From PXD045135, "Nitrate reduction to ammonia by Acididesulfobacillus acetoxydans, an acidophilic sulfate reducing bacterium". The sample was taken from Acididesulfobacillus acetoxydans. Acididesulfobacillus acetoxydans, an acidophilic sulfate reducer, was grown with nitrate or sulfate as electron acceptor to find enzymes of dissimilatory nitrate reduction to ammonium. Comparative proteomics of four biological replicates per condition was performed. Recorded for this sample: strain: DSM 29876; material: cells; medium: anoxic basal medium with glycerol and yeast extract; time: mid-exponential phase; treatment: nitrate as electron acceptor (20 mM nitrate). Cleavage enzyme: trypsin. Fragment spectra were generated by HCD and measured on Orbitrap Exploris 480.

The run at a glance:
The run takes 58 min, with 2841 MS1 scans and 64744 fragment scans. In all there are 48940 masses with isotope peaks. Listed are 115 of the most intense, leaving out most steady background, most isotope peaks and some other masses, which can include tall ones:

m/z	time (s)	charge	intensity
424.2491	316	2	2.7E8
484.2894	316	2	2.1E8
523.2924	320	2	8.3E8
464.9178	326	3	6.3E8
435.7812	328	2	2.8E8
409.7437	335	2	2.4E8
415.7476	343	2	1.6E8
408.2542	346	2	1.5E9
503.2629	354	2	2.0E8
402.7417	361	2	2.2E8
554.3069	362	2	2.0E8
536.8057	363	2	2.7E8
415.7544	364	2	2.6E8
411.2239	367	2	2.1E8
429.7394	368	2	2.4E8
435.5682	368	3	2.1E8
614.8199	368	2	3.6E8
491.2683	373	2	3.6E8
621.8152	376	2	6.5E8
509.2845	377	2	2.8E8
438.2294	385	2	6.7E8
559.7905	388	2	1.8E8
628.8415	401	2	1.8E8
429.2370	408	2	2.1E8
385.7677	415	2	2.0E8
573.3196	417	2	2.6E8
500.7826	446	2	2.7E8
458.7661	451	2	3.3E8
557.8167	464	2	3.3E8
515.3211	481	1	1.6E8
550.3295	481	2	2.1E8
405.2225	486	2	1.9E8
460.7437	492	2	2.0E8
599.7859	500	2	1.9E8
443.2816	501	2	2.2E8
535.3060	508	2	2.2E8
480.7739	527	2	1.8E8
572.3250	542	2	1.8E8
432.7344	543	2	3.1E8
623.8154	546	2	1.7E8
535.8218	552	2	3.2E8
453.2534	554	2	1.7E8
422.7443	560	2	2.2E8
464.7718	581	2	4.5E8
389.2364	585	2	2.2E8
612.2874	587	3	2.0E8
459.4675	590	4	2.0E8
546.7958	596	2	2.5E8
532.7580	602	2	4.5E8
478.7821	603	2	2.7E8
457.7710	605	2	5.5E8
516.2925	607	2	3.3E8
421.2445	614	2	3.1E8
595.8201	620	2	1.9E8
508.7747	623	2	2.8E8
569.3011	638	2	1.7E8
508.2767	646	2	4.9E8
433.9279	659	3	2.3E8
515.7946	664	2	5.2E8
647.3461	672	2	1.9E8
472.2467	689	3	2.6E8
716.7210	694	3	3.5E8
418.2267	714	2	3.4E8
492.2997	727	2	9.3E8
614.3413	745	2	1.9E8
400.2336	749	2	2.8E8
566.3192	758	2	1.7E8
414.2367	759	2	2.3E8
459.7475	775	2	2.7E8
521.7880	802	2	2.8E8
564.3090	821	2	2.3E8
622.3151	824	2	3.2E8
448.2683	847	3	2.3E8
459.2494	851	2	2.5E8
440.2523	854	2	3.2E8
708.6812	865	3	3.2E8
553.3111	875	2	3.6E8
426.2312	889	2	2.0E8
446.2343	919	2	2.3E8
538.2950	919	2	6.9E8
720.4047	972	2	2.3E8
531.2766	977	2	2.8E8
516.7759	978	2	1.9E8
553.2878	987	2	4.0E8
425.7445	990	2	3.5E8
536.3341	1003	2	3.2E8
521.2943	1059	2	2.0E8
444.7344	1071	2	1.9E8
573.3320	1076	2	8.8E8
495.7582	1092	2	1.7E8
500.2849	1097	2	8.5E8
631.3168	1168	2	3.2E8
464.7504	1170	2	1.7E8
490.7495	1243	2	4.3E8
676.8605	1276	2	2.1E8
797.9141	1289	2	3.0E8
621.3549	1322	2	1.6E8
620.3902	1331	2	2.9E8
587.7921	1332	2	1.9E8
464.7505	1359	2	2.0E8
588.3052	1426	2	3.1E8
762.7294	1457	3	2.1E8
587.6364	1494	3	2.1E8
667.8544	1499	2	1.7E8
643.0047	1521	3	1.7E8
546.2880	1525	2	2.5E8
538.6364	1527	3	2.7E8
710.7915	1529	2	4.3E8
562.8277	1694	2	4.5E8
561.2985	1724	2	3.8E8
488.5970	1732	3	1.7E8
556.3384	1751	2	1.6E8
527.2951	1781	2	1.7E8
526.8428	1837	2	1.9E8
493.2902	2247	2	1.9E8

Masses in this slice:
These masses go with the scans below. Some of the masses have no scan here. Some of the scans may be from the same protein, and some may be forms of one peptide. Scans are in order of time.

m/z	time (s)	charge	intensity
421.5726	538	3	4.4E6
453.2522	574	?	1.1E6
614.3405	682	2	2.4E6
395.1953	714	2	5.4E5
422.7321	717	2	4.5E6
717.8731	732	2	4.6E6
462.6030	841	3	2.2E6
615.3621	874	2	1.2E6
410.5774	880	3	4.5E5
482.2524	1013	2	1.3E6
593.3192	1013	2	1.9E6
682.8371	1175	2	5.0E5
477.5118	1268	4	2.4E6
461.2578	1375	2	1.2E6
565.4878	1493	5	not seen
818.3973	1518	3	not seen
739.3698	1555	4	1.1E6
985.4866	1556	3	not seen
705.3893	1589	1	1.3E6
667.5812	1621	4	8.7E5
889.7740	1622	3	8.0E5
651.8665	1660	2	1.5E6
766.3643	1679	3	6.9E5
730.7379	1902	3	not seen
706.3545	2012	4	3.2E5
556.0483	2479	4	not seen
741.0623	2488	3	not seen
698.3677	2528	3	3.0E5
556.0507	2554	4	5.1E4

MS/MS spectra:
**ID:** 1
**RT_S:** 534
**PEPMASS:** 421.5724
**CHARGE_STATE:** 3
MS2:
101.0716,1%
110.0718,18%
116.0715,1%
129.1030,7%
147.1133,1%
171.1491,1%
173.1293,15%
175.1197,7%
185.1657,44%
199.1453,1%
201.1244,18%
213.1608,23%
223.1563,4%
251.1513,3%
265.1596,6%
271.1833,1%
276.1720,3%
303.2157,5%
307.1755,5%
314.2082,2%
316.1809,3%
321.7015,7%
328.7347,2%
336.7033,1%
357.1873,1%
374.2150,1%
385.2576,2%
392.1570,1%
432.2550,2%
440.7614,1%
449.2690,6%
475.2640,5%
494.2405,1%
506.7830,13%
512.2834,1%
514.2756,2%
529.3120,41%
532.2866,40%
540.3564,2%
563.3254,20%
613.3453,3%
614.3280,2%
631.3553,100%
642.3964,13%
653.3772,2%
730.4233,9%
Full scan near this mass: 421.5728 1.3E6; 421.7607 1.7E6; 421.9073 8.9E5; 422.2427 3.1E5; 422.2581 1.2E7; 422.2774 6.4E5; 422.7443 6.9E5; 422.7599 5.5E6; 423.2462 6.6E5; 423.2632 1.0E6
What each peak is: 563.3254 is y9(2+), 110.0718 is imm(H), 506.7830 is y8(2+), 175.1197 is y1, 449.2690 is y7(2+), 223.1563 is a2, 251.1513 is b2, 653.3772 is y5-NH3, 385.2576 is y3, 271.1833 is y4(2+), 494.2405 is b4, 101.0716 is imm(Q)
Proposed peptide: HLDQVERPLR
Match confidence: high
Probably mixed in: SLLPEKR, 2+, precursor 421.76. Ions: 201.1244 is b2, 303.2157 is y2, 314.2082 is b3, 432.2550 is y3, 529.3120 is y4, 642.3964 is y5

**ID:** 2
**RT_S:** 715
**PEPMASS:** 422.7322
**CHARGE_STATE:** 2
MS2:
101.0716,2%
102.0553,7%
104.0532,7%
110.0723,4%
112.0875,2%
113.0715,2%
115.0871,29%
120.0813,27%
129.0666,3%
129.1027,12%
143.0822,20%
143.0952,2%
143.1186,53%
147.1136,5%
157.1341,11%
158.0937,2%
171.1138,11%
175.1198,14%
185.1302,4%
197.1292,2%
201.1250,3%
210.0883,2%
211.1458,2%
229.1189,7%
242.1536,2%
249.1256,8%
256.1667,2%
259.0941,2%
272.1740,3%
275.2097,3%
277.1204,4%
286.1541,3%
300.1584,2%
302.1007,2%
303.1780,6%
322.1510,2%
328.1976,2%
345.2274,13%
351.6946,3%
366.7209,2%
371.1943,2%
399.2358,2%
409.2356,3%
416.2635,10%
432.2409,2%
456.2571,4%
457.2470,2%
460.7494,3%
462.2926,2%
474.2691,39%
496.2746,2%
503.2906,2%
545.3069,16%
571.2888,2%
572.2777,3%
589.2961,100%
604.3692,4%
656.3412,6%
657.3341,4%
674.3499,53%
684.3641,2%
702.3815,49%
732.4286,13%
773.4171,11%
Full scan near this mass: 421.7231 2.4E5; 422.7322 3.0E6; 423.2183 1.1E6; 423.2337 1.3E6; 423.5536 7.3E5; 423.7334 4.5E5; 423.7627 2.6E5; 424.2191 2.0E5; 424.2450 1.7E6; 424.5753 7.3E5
What each peak is: 589.2961 is y5, 143.1186 is int GL-CO, 702.3815 is y6, 474.2691 is y4, 115.0871 is a2, 143.0822 is b2, 175.1198 is y1, 345.2274 is y3, 171.1138 is int GL, 157.1341 is int AI-CO, 773.4171 is y7, 102.0553 is imm(E), 229.1189 is int ID, 185.1302 is int AI, 456.2571 is y4-H2O, 201.1250 is int ID-CO, 351.6946 is y6(2+), 158.0937 is y1-NH3, 571.2888 is y5-H2O, 300.1584 is int AID, 371.1943 is b4, 328.1976 is y3-NH3, 684.3641 is y6-H2O, 256.1667 is b3, 457.2470 is y4-NH3, 112.0875 is imm(R-NH3), 302.1007 is int DEG
Proposed peptide: AAIDEGLR
Match confidence: high

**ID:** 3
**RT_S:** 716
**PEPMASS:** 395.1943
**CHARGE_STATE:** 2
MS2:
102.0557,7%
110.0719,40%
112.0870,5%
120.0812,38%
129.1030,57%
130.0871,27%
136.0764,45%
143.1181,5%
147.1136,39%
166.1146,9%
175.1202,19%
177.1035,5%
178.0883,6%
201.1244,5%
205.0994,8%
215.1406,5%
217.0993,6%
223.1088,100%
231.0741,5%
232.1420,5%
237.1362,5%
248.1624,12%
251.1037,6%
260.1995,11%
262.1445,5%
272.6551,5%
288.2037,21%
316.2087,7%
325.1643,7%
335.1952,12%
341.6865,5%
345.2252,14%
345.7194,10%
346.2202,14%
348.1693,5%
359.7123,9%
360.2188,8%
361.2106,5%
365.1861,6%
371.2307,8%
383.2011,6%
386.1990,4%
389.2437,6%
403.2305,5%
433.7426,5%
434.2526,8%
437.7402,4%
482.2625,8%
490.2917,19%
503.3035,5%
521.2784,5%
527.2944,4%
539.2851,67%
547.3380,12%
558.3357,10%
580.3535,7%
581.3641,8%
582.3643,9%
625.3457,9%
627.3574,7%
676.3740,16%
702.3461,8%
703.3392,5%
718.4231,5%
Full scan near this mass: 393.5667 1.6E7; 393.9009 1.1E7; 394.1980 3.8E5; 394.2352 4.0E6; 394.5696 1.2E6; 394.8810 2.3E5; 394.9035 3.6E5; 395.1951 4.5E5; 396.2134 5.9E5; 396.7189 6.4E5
What each peak is: 223.1088 is a2, 539.2851 is y5, 129.1030 is y1-H2O, 136.0764 is imm(Y), 147.1136 is y1, 120.0812 is imm(F), 130.0871 is y1-NH3, 335.1952 is y3, 248.1624 is y2, 702.3461 is y6, 205.0994 is int GF, 482.2625 is y4, 251.1037 is b2, 521.2784 is y5-H2O, 177.1035 is int GF-CO
Proposed peptide: SYGFSTK
Match confidence: high

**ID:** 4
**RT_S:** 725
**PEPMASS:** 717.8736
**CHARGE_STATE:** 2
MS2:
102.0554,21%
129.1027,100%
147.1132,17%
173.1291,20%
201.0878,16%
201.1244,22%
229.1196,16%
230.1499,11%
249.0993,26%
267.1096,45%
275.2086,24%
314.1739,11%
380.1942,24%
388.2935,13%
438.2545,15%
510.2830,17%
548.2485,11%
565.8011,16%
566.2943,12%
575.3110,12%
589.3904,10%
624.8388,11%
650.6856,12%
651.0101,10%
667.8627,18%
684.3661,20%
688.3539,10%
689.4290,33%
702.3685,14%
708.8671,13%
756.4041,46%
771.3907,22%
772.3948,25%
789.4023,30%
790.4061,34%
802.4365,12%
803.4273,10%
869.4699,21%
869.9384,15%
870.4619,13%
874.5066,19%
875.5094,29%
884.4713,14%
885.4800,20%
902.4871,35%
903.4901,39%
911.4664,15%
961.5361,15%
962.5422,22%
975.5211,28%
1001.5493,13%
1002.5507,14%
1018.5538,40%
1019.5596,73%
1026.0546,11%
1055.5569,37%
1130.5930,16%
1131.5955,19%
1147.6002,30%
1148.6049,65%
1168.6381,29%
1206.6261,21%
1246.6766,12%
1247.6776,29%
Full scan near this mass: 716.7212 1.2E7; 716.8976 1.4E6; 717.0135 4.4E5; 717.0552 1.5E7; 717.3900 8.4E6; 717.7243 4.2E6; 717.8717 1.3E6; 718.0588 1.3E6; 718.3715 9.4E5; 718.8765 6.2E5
What each peak is: 129.1027 is y1-H2O, 756.4041 is y8, 267.1096 is b2, 1055.5569 is y11, 1168.6381 is y12, 249.0993 is b2-H2O, 380.1942 is b3, 102.0554 is a1, 147.1132 is y1, 708.8671 is precursor-H2O(2+), 548.2485 is b5-H2O
Proposed peptide: EHLGELPAQAAGNK
Match confidence: fairly high
Probably mixed in: VTKEETTIVEGSGQTAEIKK, 3+, precursor 716.72. Ions: 201.1244 is b2, 275.2086 is y2, 388.2935 is y3, 688.3539 is b6, 789.4023 is b7, 874.5066 is y8, 902.4871 is b8, 961.5361 is y9, 1001.5493 is b9, 1018.5538 is y10, 1130.5930 is b10, 1147.6002 is y11

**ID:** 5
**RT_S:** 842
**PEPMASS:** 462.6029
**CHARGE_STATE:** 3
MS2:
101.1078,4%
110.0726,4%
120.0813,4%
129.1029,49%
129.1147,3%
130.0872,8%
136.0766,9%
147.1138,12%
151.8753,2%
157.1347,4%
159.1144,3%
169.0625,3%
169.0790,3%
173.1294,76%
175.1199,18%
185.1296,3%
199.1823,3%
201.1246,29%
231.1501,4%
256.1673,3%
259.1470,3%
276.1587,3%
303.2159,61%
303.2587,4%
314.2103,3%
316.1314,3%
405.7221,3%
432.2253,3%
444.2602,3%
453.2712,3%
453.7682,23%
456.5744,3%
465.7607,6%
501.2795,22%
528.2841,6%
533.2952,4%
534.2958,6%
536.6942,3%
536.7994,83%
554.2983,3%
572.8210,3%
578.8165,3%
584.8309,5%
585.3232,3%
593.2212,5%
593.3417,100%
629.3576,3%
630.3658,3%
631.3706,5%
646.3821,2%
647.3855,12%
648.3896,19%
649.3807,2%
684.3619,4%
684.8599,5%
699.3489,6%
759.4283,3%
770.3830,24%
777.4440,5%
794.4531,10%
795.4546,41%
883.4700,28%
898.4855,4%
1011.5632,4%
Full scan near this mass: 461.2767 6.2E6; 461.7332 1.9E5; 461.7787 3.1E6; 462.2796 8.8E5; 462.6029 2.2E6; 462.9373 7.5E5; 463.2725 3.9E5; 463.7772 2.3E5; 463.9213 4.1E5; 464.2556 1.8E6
What each peak is: 593.3417 is y10(2+), 536.7994 is y9(2+), 173.1294 is a2, 303.2159 is y2, 201.1246 is b2, 501.2795 is y8(2+), 175.1199 is y1, 528.2841 is y9-NH3(2+), 465.7607 is y7(2+), 584.8309 is y10-NH3(2+), 101.1078 is imm(K), 157.1347 is int IA-CO, 533.2952 is b10-H2O(2+), 256.1673 is int IAA, 185.1296 is int IA, 314.2103 is b3, 129.1147 is imm(R)
Proposed peptide: SLIAAINERDKR
Match confidence: high

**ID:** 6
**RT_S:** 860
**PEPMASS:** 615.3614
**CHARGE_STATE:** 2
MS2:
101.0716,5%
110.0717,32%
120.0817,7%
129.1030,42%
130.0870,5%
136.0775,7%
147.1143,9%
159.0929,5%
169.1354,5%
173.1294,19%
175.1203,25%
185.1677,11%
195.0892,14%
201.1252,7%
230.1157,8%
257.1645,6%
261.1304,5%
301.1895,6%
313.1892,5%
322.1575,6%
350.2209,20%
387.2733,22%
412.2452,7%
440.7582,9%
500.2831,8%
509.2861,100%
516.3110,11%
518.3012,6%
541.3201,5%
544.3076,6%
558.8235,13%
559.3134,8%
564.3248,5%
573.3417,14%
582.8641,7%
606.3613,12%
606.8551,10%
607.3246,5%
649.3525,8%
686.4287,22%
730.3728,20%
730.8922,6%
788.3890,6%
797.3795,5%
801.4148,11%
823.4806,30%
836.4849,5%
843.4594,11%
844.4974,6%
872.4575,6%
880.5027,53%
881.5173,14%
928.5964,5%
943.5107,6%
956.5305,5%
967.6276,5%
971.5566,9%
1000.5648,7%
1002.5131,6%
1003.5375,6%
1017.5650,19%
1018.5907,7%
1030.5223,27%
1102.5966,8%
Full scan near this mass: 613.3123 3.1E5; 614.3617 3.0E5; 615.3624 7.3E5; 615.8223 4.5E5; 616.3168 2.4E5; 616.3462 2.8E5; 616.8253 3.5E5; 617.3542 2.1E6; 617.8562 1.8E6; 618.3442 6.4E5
What each peak is: 509.2861 is y9(2+), 880.5027 is y8, 110.0717 is imm(H), 823.4806 is y7, 175.1203 is y1, 686.4287 is y6, 387.2733 is y3, 350.2209 is b3, 1017.5650 is y9, 195.0892 is int HG, 573.3417 is y5, 558.8235 is y10(2+), 606.3613 is precursor-H2O(2+), 516.3110 is a5, 185.1677 is a2, 843.4594 is b8, 606.8551 is precursor-NH3(2+), 440.7582 is y8(2+), 500.2831 is y9-H2O(2+), 412.2452 is y7(2+), 257.1645 is y2-NH3, 544.3076 is b5, 956.5305 is b9
Proposed peptide: LVHGHIADLVR
Match confidence: high
Probably mixed in: TVSAAAPDLTER, 2+, precursor 615.82. Ions: 201.1252 is b2, 730.3728 is y6, 801.4148 is y7, 872.4575 is y8, 1030.5223 is y10

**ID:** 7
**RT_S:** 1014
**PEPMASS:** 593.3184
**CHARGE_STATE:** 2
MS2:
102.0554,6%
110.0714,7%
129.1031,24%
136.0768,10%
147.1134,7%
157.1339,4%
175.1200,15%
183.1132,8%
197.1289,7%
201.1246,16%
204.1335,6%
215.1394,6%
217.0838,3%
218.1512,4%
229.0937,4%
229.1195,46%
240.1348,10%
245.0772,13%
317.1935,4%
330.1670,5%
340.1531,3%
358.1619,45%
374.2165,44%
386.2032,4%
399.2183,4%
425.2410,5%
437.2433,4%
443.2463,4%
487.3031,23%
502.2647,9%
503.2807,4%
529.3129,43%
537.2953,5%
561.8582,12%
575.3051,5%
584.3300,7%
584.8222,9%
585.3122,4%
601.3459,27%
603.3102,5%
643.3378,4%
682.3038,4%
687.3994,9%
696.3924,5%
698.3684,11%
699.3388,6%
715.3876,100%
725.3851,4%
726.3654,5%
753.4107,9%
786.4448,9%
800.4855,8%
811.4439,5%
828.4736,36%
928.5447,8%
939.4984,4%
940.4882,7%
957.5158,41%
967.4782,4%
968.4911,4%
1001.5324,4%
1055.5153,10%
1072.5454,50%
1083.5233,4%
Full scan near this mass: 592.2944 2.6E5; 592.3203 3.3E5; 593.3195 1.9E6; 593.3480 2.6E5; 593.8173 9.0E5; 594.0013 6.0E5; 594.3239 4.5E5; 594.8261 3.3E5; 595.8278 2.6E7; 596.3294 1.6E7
What each peak is: 715.3876 is y7, 1072.5454 is y10, 229.1195 is b2, 358.1619 is b3, 374.2165 is y4, 957.5158 is y9, 828.4736 is y8, 601.3459 is y6, 487.3031 is y5, 201.1246 is a2, 175.1200 is y1, 245.0772 is int DE, 698.3684 is y7-NH3, 1055.5153 is y10-NH3, 102.0554 is imm(E), 699.3388 is b6, 330.1670 is a3, 811.4439 is y8-NH3, 682.3038 is b6-NH3, 229.0937 is int NN, 317.1935 is y3, 939.4984 is y9-H2O, 217.0838 is int DE-CO, 340.1531 is b3-H2O
Proposed peptide: IDEINNLGAAR
Match confidence: high

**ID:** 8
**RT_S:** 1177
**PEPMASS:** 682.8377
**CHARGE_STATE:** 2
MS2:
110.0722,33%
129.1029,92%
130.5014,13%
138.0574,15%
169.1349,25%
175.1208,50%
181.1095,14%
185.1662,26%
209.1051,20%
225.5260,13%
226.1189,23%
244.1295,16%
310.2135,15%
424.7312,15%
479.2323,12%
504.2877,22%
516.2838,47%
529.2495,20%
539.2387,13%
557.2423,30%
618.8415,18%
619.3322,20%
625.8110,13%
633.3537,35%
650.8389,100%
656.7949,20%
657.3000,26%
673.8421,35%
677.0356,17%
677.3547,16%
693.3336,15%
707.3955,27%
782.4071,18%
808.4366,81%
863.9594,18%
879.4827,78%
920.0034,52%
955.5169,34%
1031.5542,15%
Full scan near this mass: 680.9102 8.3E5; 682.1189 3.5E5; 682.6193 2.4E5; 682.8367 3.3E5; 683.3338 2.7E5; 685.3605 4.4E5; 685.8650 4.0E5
What each peak is: 808.4366 is y7, 879.4827 is y8, 175.1208 is y1, 673.8421 is precursor-H2O(2+), 557.2423 is b5, 707.3955 is y6, 226.1189 is int ATA-H2O, 504.2877 is y9(2+), 619.3322 is y5-NH3, 529.2495 is a5, 244.1295 is int ATA, 539.2387 is b10(2+)
Proposed peptide: (pyro)-QMDKATAQGYLR
Match confidence: high

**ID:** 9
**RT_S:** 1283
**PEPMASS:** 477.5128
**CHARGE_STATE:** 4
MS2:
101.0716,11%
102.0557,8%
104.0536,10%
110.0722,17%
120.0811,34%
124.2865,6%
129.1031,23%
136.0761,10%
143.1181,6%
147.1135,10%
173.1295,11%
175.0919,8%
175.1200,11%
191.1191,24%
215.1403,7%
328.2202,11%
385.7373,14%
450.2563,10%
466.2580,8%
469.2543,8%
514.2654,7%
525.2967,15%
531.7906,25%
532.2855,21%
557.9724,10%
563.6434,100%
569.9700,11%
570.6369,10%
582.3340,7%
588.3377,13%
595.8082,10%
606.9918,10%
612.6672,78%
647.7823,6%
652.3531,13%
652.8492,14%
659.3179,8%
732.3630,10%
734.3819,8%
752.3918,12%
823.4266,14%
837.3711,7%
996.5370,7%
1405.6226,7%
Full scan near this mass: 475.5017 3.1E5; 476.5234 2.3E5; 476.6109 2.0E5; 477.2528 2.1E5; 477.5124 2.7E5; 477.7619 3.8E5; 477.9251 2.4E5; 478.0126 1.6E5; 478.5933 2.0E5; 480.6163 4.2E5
What each peak is: 563.6434 is y13(3+), 612.6672 is y14(3+), 120.0811 is imm(F), 531.7906 is y8(2+), 191.1191 is a2, 525.2967 is y12(3+), 385.7373 is y6(2+), 652.8492 is y10(2+), 588.3377 is y9(2+), 328.2202 is y5(2+), 175.1200 is y1, 136.0761 is imm(Y), 732.3630 is b6, 450.2563 is y7(2+), 102.0557 is imm(E), 514.2654 is int DRLE
Proposed peptide: AFDRLEIYEDRVKPR
Match confidence: high

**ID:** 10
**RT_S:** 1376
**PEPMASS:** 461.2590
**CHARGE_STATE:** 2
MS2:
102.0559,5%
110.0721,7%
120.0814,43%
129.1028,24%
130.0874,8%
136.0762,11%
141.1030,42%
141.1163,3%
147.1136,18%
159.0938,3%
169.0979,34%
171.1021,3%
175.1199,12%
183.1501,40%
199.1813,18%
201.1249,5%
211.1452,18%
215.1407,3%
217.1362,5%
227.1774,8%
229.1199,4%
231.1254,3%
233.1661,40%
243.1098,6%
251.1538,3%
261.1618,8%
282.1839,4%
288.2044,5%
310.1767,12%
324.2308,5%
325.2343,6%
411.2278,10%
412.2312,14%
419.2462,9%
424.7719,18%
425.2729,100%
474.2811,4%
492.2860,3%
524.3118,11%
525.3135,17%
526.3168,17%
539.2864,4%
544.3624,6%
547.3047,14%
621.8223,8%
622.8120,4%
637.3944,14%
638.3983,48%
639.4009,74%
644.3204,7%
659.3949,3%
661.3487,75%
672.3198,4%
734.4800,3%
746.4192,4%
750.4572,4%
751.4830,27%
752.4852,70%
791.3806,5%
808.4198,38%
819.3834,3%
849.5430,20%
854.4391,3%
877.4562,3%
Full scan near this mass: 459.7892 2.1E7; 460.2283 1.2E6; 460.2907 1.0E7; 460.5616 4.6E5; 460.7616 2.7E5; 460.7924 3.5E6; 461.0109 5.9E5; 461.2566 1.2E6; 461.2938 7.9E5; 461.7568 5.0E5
What each peak is: 661.3487 is y5, 120.0814 is imm(F), 233.1661 is a2, 808.4198 is y6, 547.3047 is y4, 175.1199 is y1, 419.2462 is y3, 261.1618 is b2, 644.3204 is y5-NH3, 288.2044 is y2
Proposed peptide: LFNQMLR
Match confidence: fairly high
Probably mixed in: APILLTYK, 2+, precursor 459.79. Ions: 147.1136 is y1, 169.0979 is b2, 282.1839 is b3, 310.1767 is y2, 411.2278 is y3, 524.3118 is y4, 637.3944 is y5

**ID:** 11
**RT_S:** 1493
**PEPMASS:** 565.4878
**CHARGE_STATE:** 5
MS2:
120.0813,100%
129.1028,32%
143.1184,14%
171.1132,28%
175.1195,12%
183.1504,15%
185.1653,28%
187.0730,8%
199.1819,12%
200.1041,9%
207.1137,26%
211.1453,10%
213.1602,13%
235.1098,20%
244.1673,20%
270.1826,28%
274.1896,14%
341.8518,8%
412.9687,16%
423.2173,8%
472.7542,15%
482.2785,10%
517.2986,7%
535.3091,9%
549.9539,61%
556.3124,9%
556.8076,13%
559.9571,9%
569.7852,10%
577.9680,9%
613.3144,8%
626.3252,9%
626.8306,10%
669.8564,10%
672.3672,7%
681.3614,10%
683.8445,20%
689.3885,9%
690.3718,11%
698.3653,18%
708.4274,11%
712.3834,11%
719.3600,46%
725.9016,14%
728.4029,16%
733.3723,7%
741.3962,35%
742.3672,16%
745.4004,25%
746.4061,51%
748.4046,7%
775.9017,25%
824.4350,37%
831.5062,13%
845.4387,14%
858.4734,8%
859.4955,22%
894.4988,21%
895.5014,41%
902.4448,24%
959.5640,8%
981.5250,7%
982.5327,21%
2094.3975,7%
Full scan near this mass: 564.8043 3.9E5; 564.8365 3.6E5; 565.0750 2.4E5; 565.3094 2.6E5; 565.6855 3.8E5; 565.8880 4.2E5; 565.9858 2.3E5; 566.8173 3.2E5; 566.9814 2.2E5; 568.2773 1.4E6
What each peak is: 120.0813 is imm(F), 549.9539 is y14(3+), 719.3600 is y12(2+), 824.4350 is y14(2+), 775.9017 is y13(2+), 683.8445 is y11(2+), 175.1195 is y1, 681.3614 is b7-H2O, 569.7852 is y9(2+), 626.8306 is y10(2+)+i, 200.1041 is int AGA, 626.3252 is y10(2+), 341.8518 is y8(3+)
Proposed peptide: ELKEAGAFNDTPLADLDSKDYAQRR
Match confidence: fairly high

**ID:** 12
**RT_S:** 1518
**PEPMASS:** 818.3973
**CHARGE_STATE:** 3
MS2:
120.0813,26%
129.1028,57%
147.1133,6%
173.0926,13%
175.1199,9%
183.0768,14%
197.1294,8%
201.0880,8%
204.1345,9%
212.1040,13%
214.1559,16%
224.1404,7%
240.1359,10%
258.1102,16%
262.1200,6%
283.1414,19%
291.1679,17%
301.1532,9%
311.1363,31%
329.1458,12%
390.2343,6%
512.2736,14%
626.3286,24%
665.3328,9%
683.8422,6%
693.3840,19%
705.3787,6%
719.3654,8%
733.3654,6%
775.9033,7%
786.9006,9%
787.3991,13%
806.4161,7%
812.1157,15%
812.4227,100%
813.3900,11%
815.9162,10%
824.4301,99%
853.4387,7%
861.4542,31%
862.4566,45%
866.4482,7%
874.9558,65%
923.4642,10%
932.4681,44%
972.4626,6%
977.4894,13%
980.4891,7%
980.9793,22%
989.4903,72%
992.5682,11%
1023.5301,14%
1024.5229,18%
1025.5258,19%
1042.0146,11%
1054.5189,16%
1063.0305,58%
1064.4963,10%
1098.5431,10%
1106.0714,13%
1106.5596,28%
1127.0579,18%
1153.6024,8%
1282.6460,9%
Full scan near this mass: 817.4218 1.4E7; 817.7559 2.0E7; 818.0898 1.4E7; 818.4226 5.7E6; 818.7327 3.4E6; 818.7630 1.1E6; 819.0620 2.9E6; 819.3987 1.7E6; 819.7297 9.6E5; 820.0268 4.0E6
Relative to scan 11, this peptide measures about 370.23 Da lighter. Recurring here: that scan's y1, y10(2+), y11(2+), y12(2+), y13(2+) and y14(2+).
What each peak is: 824.4301 is y14(2+), 989.4903 is y17(2+), 874.9558 is y15(2+), 1063.0305 is y18(2+), 932.4681 is y16(2+), 311.1363 is b4-H2O, 120.0813 is imm(F), 626.3286 is y10(2+), 980.9793 is y17-NH3(2+), 693.3840 is y5, 1127.0579 is y20(2+), 258.1102 is b3, 1054.5189 is y18-NH3(2+), 183.0768 is b2-H2O, 512.2736 is y8(2+), 1023.5301 is y8, 173.0926 is a2, 329.1458 is b4, 923.4642 is y16-H2O(2+), 1098.5431 is y19(2+), 815.9162 is y14-NH3(2+), 175.1199 is y1, 301.1532 is a4, 719.3654 is y12(2+), 201.0880 is b2, 980.4891 is y17-H2O(2+), 775.9033 is y13(2+), 866.4482 is y15-NH3(2+), 683.8422 is y11(2+), 262.1200 is int FN
Proposed peptide: EAGAFNDTPLADLDSKDYAQRR
Match confidence: high
Probably mixed in: QLKESPWASAAEKYPVGSMVSGK, 3+, precursor 817.42. Ions: 147.1133 is y1, 204.1345 is y2, 291.1679 is y3, 390.2343 is y4, 665.3328 is y7, 861.4542 is y9, 1024.5229 is y10

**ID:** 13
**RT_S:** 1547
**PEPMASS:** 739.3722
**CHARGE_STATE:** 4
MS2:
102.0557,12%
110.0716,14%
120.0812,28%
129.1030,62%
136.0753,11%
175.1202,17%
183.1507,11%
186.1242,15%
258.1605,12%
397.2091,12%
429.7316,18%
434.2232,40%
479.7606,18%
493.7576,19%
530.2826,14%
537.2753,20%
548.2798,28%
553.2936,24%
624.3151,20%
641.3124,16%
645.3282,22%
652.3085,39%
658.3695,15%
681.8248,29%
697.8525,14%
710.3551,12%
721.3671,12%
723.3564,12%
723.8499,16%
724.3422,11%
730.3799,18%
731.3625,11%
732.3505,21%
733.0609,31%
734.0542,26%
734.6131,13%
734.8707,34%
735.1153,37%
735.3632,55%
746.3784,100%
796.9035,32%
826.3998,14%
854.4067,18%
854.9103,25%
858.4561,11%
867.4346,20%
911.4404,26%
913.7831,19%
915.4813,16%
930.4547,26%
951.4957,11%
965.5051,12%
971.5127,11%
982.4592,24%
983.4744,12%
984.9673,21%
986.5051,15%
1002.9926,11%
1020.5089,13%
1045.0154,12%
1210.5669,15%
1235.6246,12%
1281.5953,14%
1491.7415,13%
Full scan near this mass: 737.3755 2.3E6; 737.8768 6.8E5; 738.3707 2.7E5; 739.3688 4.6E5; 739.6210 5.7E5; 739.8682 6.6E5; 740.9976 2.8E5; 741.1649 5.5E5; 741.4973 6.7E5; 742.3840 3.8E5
What each peak is: 746.3784 is y13(2+), 735.3632 is precursor-NH3(4+)+i, 434.2232 is y7(2+), 652.3085 is y5, 735.1153 is precursor-NH3(4+), 734.8707 is precursor-H2O(4+), 796.9035 is y14(2+), 681.8248 is b12(2+), 120.0812 is imm(F), 548.2798 is y9(2+), 911.4404 is y16(2+), 930.4547 is b17(2+), 854.9103 is y15(2+)+i, 982.4592 is y8, 984.9673 is y17(2+), 732.3505 is b13(2+), 624.3151 is b11(2+), 867.4346 is y7, 537.2753 is y4, 493.7576 is b9(2+), 854.4067 is y15(2+), 429.7316 is b7(2+), 175.1202 is y1, 915.4813 is b8, 723.8499 is b13-NH3(2+), 641.3124 is y11(2+), 1210.5669 is y10, 658.3695 is b5, 986.5051 is b9, 530.2826 is b4, 1281.5953 is y11, 697.8525 is y12(2+), 1491.7415 is y13, 723.3564 is y20(3+), 102.0557 is imm(E), 397.2091 is int PLAD, 858.4561 is b7, 136.0753 is imm(Y)
Proposed peptide: MRELKEAGAFNDTPLADLDSKDYAQR
Match confidence: high

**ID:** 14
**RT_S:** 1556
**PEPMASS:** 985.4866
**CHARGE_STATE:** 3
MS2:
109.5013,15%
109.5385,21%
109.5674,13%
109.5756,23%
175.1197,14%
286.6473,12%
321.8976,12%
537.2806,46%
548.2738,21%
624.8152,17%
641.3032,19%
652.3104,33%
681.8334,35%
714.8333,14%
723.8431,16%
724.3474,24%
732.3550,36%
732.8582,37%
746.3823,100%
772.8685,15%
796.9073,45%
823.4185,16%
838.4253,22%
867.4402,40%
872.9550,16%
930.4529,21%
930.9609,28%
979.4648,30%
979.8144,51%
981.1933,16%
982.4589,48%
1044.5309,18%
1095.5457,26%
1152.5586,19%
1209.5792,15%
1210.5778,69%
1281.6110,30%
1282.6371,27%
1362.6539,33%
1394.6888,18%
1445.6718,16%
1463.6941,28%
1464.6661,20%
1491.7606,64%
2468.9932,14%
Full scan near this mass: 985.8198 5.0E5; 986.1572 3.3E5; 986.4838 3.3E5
The same neutral mass as scan 13, in a different charge state and at about the same time. The peaks in common include scan 13's y8, y9(2+), y10, y11, y11(2+), y13, y13(2+) and y14(2+).
What each peak is: 746.3823 is y13(2+), 1210.5778 is y10, 1491.7606 is y13, 979.8144 is precursor-NH3(3+), 982.4589 is y8, 537.2806 is y4, 796.9073 is y14(2+), 867.4402 is y7, 732.8582 is b13(2+)+i, 732.3550 is b13(2+), 681.8334 is b12(2+), 652.3104 is y5, 1362.6539 is b12, 1281.6110 is y11, 979.4648 is precursor-H2O(3+), 930.9609 is b17(2+)+i, 1463.6941 is b13, 1095.5457 is y9, 724.3474 is b13-NH3(2+)+i, 930.4529 is b17(2+), 548.2738 is y9(2+), 641.3032 is y11(2+), 1394.6888 is y12, 1445.6718 is b13-H2O, 723.8431 is b13-NH3(2+), 872.9550 is b16(2+), 1209.5792 is b22(2+), 175.1197 is y1
Proposed peptide: MRELKEAGAFNDTPLADLDSKDYAQR
Match confidence: fairly high

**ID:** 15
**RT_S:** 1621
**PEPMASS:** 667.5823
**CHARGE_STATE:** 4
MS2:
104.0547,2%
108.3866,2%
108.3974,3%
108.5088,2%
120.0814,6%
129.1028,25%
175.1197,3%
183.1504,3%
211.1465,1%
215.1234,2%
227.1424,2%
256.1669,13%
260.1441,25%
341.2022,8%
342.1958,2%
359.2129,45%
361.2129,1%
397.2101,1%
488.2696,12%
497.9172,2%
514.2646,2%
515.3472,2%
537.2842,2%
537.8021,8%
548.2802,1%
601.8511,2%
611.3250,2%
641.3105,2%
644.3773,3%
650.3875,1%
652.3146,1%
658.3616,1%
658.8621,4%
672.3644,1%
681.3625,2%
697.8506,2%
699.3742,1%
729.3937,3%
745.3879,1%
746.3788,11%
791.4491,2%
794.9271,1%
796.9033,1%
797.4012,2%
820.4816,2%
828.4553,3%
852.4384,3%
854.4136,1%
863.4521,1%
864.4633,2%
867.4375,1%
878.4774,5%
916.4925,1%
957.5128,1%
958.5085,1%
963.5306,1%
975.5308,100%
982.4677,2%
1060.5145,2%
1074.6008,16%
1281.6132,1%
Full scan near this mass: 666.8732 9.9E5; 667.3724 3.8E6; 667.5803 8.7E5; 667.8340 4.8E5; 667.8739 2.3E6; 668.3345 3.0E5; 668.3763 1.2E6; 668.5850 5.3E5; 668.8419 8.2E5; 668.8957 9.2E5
Compared with scan 11, the neutral mass is about 156.10 Da lighter. The peaks in common include scan 11's y1. Shifted by that mass, divided by the ion's charge: scan 11's y10(2+) to 548.2802 (y9(2+) here), y12(2+) to 641.3105 (y11(2+) here), y13(2+) to 697.8506 (y12(2+) here), y14(2+) to 746.3788 (y13(2+) here), y14(3+) to 497.9172 (y13(3+) here).
What each peak is: 746.3788 is y13(2+), 120.0814 is imm(F), 175.1197 is y1, 681.3625 is b7-H2O, 697.8506 is y12(2+), 497.9172 is y13(3+), 641.3105 is y11(2+), 537.2842 is y4, 982.4677 is y8, 797.4012 is y14(2+)+i, 652.3146 is y5, 1281.6132 is y11, 796.9033 is y14(2+), 699.3742 is b7, 867.4375 is y7, 548.2802 is y9(2+), 854.4136 is y15(2+)
Proposed peptide: ELKEAGAFNDTPLADLDSKDYAQR
Match confidence: fairly high
Probably mixed in: MKVPSFELQVR, 2+, precursor 667.37. Ions: 260.1441 is b2, 359.2129 is b3, 644.3773 is y5, 791.4491 is y6, 878.4774 is y7, 975.5308 is y8, 1074.6008 is y9

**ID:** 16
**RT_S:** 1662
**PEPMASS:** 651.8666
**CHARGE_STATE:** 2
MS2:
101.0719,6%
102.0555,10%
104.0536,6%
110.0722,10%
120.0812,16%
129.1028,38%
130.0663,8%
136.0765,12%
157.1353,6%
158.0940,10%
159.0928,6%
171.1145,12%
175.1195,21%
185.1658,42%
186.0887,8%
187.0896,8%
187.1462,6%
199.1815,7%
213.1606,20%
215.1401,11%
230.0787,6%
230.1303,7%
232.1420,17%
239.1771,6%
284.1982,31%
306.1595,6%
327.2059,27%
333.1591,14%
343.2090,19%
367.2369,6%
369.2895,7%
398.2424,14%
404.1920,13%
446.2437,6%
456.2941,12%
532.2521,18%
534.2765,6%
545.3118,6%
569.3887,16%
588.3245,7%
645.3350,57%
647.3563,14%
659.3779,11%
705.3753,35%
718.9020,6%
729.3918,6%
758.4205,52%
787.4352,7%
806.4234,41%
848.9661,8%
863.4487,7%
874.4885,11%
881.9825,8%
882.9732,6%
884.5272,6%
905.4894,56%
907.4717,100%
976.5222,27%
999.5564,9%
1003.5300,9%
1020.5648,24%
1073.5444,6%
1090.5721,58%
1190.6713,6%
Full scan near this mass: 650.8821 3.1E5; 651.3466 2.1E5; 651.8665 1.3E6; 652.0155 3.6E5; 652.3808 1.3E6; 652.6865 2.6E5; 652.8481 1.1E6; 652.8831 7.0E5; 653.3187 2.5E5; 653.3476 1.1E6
What each peak is: 1090.5721 is y10, 645.3350 is y6, 905.4894 is y8, 758.4205 is y7, 185.1658 is a2, 976.5222 is y9, 327.2059 is b3, 175.1195 is y1, 213.1606 is b2, 532.2521 is y5, 232.1420 is y2, 120.0812 is imm(F), 333.1591 is int NAF, 398.2424 is b4, 404.1920 is y4, 158.0940 is y1-NH3, 186.0887 is int NA, 545.3118 is b5, 230.0787 is int GDG, 101.0719 is imm(Q), 1073.5444 is y10-NH3, 446.2437 is int NAFI
Proposed peptide: LVNAFILQGDGR
Match confidence: high
Probably mixed in: LGLITTGGTIAMR, 2+, precursor 652.38. Ions: 171.1145 is b2, 284.1982 is b3, 306.1595 is y2, 705.3753 is y7, 806.4234 is y8, 907.4717 is y9, 1190.6713 is y12

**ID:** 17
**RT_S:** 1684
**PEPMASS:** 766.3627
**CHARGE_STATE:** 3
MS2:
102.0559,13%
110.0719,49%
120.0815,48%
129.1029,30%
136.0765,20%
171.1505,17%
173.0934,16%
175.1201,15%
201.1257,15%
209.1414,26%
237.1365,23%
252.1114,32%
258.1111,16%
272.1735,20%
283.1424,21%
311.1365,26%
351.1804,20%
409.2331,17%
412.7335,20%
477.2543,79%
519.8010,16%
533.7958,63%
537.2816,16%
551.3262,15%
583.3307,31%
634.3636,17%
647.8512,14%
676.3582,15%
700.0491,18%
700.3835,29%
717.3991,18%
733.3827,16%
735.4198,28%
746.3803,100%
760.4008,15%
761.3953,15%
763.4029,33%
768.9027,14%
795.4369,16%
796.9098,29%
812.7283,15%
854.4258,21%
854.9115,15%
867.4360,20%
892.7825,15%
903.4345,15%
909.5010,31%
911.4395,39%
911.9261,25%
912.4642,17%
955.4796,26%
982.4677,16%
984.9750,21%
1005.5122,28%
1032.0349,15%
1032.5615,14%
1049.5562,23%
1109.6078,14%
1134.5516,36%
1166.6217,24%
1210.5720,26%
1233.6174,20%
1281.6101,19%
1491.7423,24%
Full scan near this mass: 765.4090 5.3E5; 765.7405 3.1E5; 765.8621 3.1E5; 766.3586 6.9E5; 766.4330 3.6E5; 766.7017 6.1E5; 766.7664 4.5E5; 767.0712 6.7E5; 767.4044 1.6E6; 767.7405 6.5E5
Relative to scan 12, the neutral mass is about 156.10 Da lighter. Shared peaks include scan 12's b3 and y1. Shifted by that mass, divided by the ion's charge: that scan's y5 to 537.2816 (y4 here), y8 to 867.4360 (y7 here), y14(2+) to 746.3803 (y13(2+) here), y15(2+) to 796.9098 (y14(2+) here), y16(2+) to 854.4258 (y15(2+) here).
What each peak is: 746.3803 is y13(2+), 120.0815 is imm(F), 911.4395 is y16(2+), 796.9098 is y14(2+), 311.1365 is b4-H2O, 1210.5720 is y10, 1491.7423 is y13, 984.9750 is y17(2+), 854.4258 is y15(2+), 136.0765 is imm(Y), 867.4360 is y7, 1281.6101 is y11, 982.4677 is y8, 258.1111 is b3, 173.0934 is a2, 537.2816 is y4, 175.1201 is y1, 102.0559 is a1
Proposed peptide: EAGAFNDTPLADLDSKDYAQR
Match confidence: high
Probably mixed in: NHVLGITPISVGSLNSSLVHPR, 3+, precursor 766.43. Ions: 252.1114 is b2, 272.1735 is y2, 351.1804 is b3, 409.2331 is y3, 735.4198 is b7, 909.5010 is y8, 1109.6078 is y10

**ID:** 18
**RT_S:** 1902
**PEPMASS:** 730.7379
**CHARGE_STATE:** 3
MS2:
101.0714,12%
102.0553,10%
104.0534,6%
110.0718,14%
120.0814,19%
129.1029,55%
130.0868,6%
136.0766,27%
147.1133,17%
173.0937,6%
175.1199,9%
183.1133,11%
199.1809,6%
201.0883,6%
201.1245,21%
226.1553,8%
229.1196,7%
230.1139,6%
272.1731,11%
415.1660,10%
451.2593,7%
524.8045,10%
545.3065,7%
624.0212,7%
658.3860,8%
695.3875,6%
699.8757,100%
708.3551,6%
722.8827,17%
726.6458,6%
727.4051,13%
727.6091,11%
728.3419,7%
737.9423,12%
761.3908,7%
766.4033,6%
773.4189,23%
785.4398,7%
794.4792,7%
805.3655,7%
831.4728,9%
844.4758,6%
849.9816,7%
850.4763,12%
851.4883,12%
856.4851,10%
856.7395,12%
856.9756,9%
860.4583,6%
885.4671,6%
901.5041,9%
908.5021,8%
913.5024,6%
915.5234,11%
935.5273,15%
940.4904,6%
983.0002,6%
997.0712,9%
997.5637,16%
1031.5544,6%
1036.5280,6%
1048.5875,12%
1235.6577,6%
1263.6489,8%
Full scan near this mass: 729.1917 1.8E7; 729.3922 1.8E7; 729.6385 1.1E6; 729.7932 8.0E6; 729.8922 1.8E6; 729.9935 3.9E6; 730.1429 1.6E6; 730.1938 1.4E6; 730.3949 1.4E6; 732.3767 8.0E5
What each peak is: -
Proposed peptide: unassigned

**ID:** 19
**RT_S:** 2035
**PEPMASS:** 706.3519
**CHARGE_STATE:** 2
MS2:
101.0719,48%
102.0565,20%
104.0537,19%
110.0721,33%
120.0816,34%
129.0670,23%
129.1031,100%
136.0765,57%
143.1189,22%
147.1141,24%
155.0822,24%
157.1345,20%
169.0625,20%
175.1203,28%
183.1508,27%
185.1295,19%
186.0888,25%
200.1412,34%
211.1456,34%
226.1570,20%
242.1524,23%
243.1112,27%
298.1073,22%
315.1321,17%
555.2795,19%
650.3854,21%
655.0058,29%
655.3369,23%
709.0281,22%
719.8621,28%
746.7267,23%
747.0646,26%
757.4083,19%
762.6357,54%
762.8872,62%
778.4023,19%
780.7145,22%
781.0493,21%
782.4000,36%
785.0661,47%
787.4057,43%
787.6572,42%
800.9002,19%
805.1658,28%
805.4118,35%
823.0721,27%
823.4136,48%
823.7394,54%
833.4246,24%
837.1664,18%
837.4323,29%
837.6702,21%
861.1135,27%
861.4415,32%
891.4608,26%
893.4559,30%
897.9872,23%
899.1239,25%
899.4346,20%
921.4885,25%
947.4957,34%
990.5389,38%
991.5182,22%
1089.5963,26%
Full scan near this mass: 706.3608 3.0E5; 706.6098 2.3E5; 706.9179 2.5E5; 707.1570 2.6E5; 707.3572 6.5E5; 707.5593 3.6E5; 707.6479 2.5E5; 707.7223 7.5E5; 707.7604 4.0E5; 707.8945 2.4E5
What each peak is: -
Proposed peptide: not identified

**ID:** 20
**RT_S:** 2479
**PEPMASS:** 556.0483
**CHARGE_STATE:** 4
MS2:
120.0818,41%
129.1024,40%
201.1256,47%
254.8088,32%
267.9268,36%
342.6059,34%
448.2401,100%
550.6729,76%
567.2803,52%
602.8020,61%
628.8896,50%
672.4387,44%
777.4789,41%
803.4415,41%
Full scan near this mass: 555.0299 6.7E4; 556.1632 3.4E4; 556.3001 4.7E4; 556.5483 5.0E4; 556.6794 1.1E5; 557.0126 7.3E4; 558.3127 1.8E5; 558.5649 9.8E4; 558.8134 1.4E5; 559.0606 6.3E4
What each peak is: 448.2401 is y4, 602.8020 is b11(2+), 567.2803 is b10(2+), 803.4415 is y7
Proposed peptide: KYKADSVPDEAITELLMAAR
Match confidence: low

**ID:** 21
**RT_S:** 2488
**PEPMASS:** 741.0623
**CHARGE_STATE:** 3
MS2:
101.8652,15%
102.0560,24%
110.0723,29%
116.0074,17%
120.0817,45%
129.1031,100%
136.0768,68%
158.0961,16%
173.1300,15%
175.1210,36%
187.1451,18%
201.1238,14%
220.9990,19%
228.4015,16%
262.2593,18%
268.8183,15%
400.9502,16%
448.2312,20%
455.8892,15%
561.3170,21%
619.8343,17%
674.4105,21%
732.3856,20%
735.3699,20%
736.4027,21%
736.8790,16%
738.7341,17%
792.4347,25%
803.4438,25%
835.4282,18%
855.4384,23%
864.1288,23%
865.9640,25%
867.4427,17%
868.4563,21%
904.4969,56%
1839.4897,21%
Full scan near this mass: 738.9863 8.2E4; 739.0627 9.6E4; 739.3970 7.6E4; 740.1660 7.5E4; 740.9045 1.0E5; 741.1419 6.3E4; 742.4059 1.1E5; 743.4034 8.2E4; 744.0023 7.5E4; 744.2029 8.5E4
What each peak is: 136.0768 is imm(Y), 904.4969 is y8, 175.1210 is y1, 792.4347 is b7, 803.4438 is y7, 102.0560 is imm(E), 674.4105 is y6, 561.3170 is y5, 735.3699 is precursor-NH3(3+), 448.2312 is y4, 158.0961 is y1-NH3
Proposed peptide: KYKADSVPDEAITELLMAAR
Match confidence: fairly high

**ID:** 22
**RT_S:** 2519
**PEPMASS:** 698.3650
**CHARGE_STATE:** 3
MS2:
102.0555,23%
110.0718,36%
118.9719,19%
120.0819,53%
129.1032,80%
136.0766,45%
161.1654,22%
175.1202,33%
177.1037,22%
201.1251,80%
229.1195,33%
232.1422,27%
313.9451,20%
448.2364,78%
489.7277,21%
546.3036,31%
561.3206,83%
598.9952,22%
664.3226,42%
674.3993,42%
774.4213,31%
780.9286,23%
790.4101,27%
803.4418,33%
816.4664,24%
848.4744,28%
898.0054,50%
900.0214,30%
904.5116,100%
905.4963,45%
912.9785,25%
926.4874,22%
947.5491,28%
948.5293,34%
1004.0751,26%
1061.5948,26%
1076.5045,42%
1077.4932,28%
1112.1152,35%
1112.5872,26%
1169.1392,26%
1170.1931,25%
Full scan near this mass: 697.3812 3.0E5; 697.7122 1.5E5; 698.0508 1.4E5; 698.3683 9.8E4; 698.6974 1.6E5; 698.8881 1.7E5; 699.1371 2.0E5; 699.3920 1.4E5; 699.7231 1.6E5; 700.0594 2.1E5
Compared with scan 21, this peptide measures about 128.09 Da lighter. Recurring here: that scan's y1, y4, y5, y6, y7 and y8.
What each peak is: 904.5116 is y8, 561.3206 is y5, 448.2364 is y4, 136.0766 is imm(Y), 674.3993 is y6, 1076.5045 is b10, 664.3226 is b6, 803.4418 is y7, 175.1202 is y1, 102.0555 is imm(E)
Proposed peptide: YKADSVPDEAITELLMAAR
Match confidence: fairly high

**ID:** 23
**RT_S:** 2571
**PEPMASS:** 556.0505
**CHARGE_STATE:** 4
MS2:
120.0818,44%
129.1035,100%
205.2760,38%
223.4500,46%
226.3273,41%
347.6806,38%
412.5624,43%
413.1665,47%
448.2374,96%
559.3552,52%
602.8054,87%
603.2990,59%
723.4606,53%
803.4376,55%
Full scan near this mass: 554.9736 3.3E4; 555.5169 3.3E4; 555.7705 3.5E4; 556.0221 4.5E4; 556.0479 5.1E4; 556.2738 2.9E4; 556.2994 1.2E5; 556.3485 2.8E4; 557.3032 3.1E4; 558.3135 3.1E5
What each peak is: 448.2374 is y4, 602.8054 is b11(2+), 803.4376 is y7, 413.1665 is int PDEA
Proposed peptide: KYKADSVPDEAITELLMAAR
Match confidence: low

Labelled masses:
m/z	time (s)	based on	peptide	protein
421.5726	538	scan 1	HLDQVERPLR	CoA-substrate-specific enzyme activase domain protein (A0A8S0WNM3)
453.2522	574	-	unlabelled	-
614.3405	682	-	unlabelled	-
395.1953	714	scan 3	SYGFSTK	DUF2786 domain-containing protein (A0A8S0W3U3)
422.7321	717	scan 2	AAIDEGLR	CoA-substrate-specific enzyme activase domain protein (A0A8S0WNM3)
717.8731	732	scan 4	EHLGELPAQAAGNK	CoA-substrate-specific enzyme activase domain protein (A0A8S0WNM3)
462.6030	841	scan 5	SLIAAINERDKR	CoA-substrate-specific enzyme activase domain protein (A0A8S0WNM3)
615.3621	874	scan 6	LVHGHIADLVR	CoA-substrate-specific enzyme activase domain protein (A0A8S0WNM3)
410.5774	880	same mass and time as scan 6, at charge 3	LVHGHIADLVR	CoA-substrate-specific enzyme activase domain protein (A0A8S0WNM3)
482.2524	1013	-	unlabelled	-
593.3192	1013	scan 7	IDEINNLGAAR	CoA-substrate-specific enzyme activase domain protein (A0A8S0WNM3)
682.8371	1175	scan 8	(pyro)-QMDKATAQGYLR	Nitroreductase family (A0A8S0XV88)
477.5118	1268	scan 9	AFDRLEIYEDRVKPR	CoA-substrate-specific enzyme activase domain protein (A0A8S0WNM3)
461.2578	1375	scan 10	LFNQMLR	CoA-substrate-specific enzyme activase domain protein (A0A8S0WNM3)
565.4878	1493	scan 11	ELKEAGAFNDTPLADLDSKDYAQRR	Nitroreductase family (A0A8S0XV88)
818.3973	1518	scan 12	EAGAFNDTPLADLDSKDYAQRR	Nitroreductase family (A0A8S0XV88)
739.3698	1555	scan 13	MRELKEAGAFNDTPLADLDSKDYAQR	Nitroreductase family (A0A8S0XV88)
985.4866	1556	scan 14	MRELKEAGAFNDTPLADLDSKDYAQR	Nitroreductase family (A0A8S0XV88)
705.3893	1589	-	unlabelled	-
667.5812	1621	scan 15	ELKEAGAFNDTPLADLDSKDYAQR	Nitroreductase family (A0A8S0XV88)
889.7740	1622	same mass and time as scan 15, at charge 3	ELKEAGAFNDTPLADLDSKDYAQR	Nitroreductase family (A0A8S0XV88)
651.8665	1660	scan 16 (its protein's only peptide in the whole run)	LVNAFILQGDGR	Endonuclease, Uma2 (Restriction endonuclease fold) (A0A8S0W8B9) (rests on one peptide)
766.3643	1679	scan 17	EAGAFNDTPLADLDSKDYAQR	Nitroreductase family (A0A8S0XV88)
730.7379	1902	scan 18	unlabelled	-
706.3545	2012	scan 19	unlabelled	-
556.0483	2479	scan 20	KYKADSVPDEAITELLMAAR (uncertain)	Nitroreductase family (A0A8S0XV88), if the peptide is right
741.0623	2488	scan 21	KYKADSVPDEAITELLMAAR	Nitroreductase family (A0A8S0XV88)
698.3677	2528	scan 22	YKADSVPDEAITELLMAAR	Nitroreductase family (A0A8S0XV88)
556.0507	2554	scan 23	KYKADSVPDEAITELLMAAR (uncertain)	Nitroreductase family (A0A8S0XV88), if the peptide is right

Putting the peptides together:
- Scans 1, 2, 4, 5, 6, 7, 9 and 10: 8 peptides of CoA-substrate-specific enzyme activase domain protein (DEACI_2070, A0A8S0WNM3). These scans cover residues 725-735, 888-897, 957-967, 972-983, 1042-1049, 1136-1142, 1200-1214 and 1403-1416 of its 1419 residues.
- Scans 8, 11, 12, 13, 14, 15, 17, 21 and 22: 8 peptides of Nitroreductase family (DEACI_0747, A0A8S0XV88). These scans cover residues 15-34 and 91-129 of its 202 residues. Scans 20 and 23 may belong here too.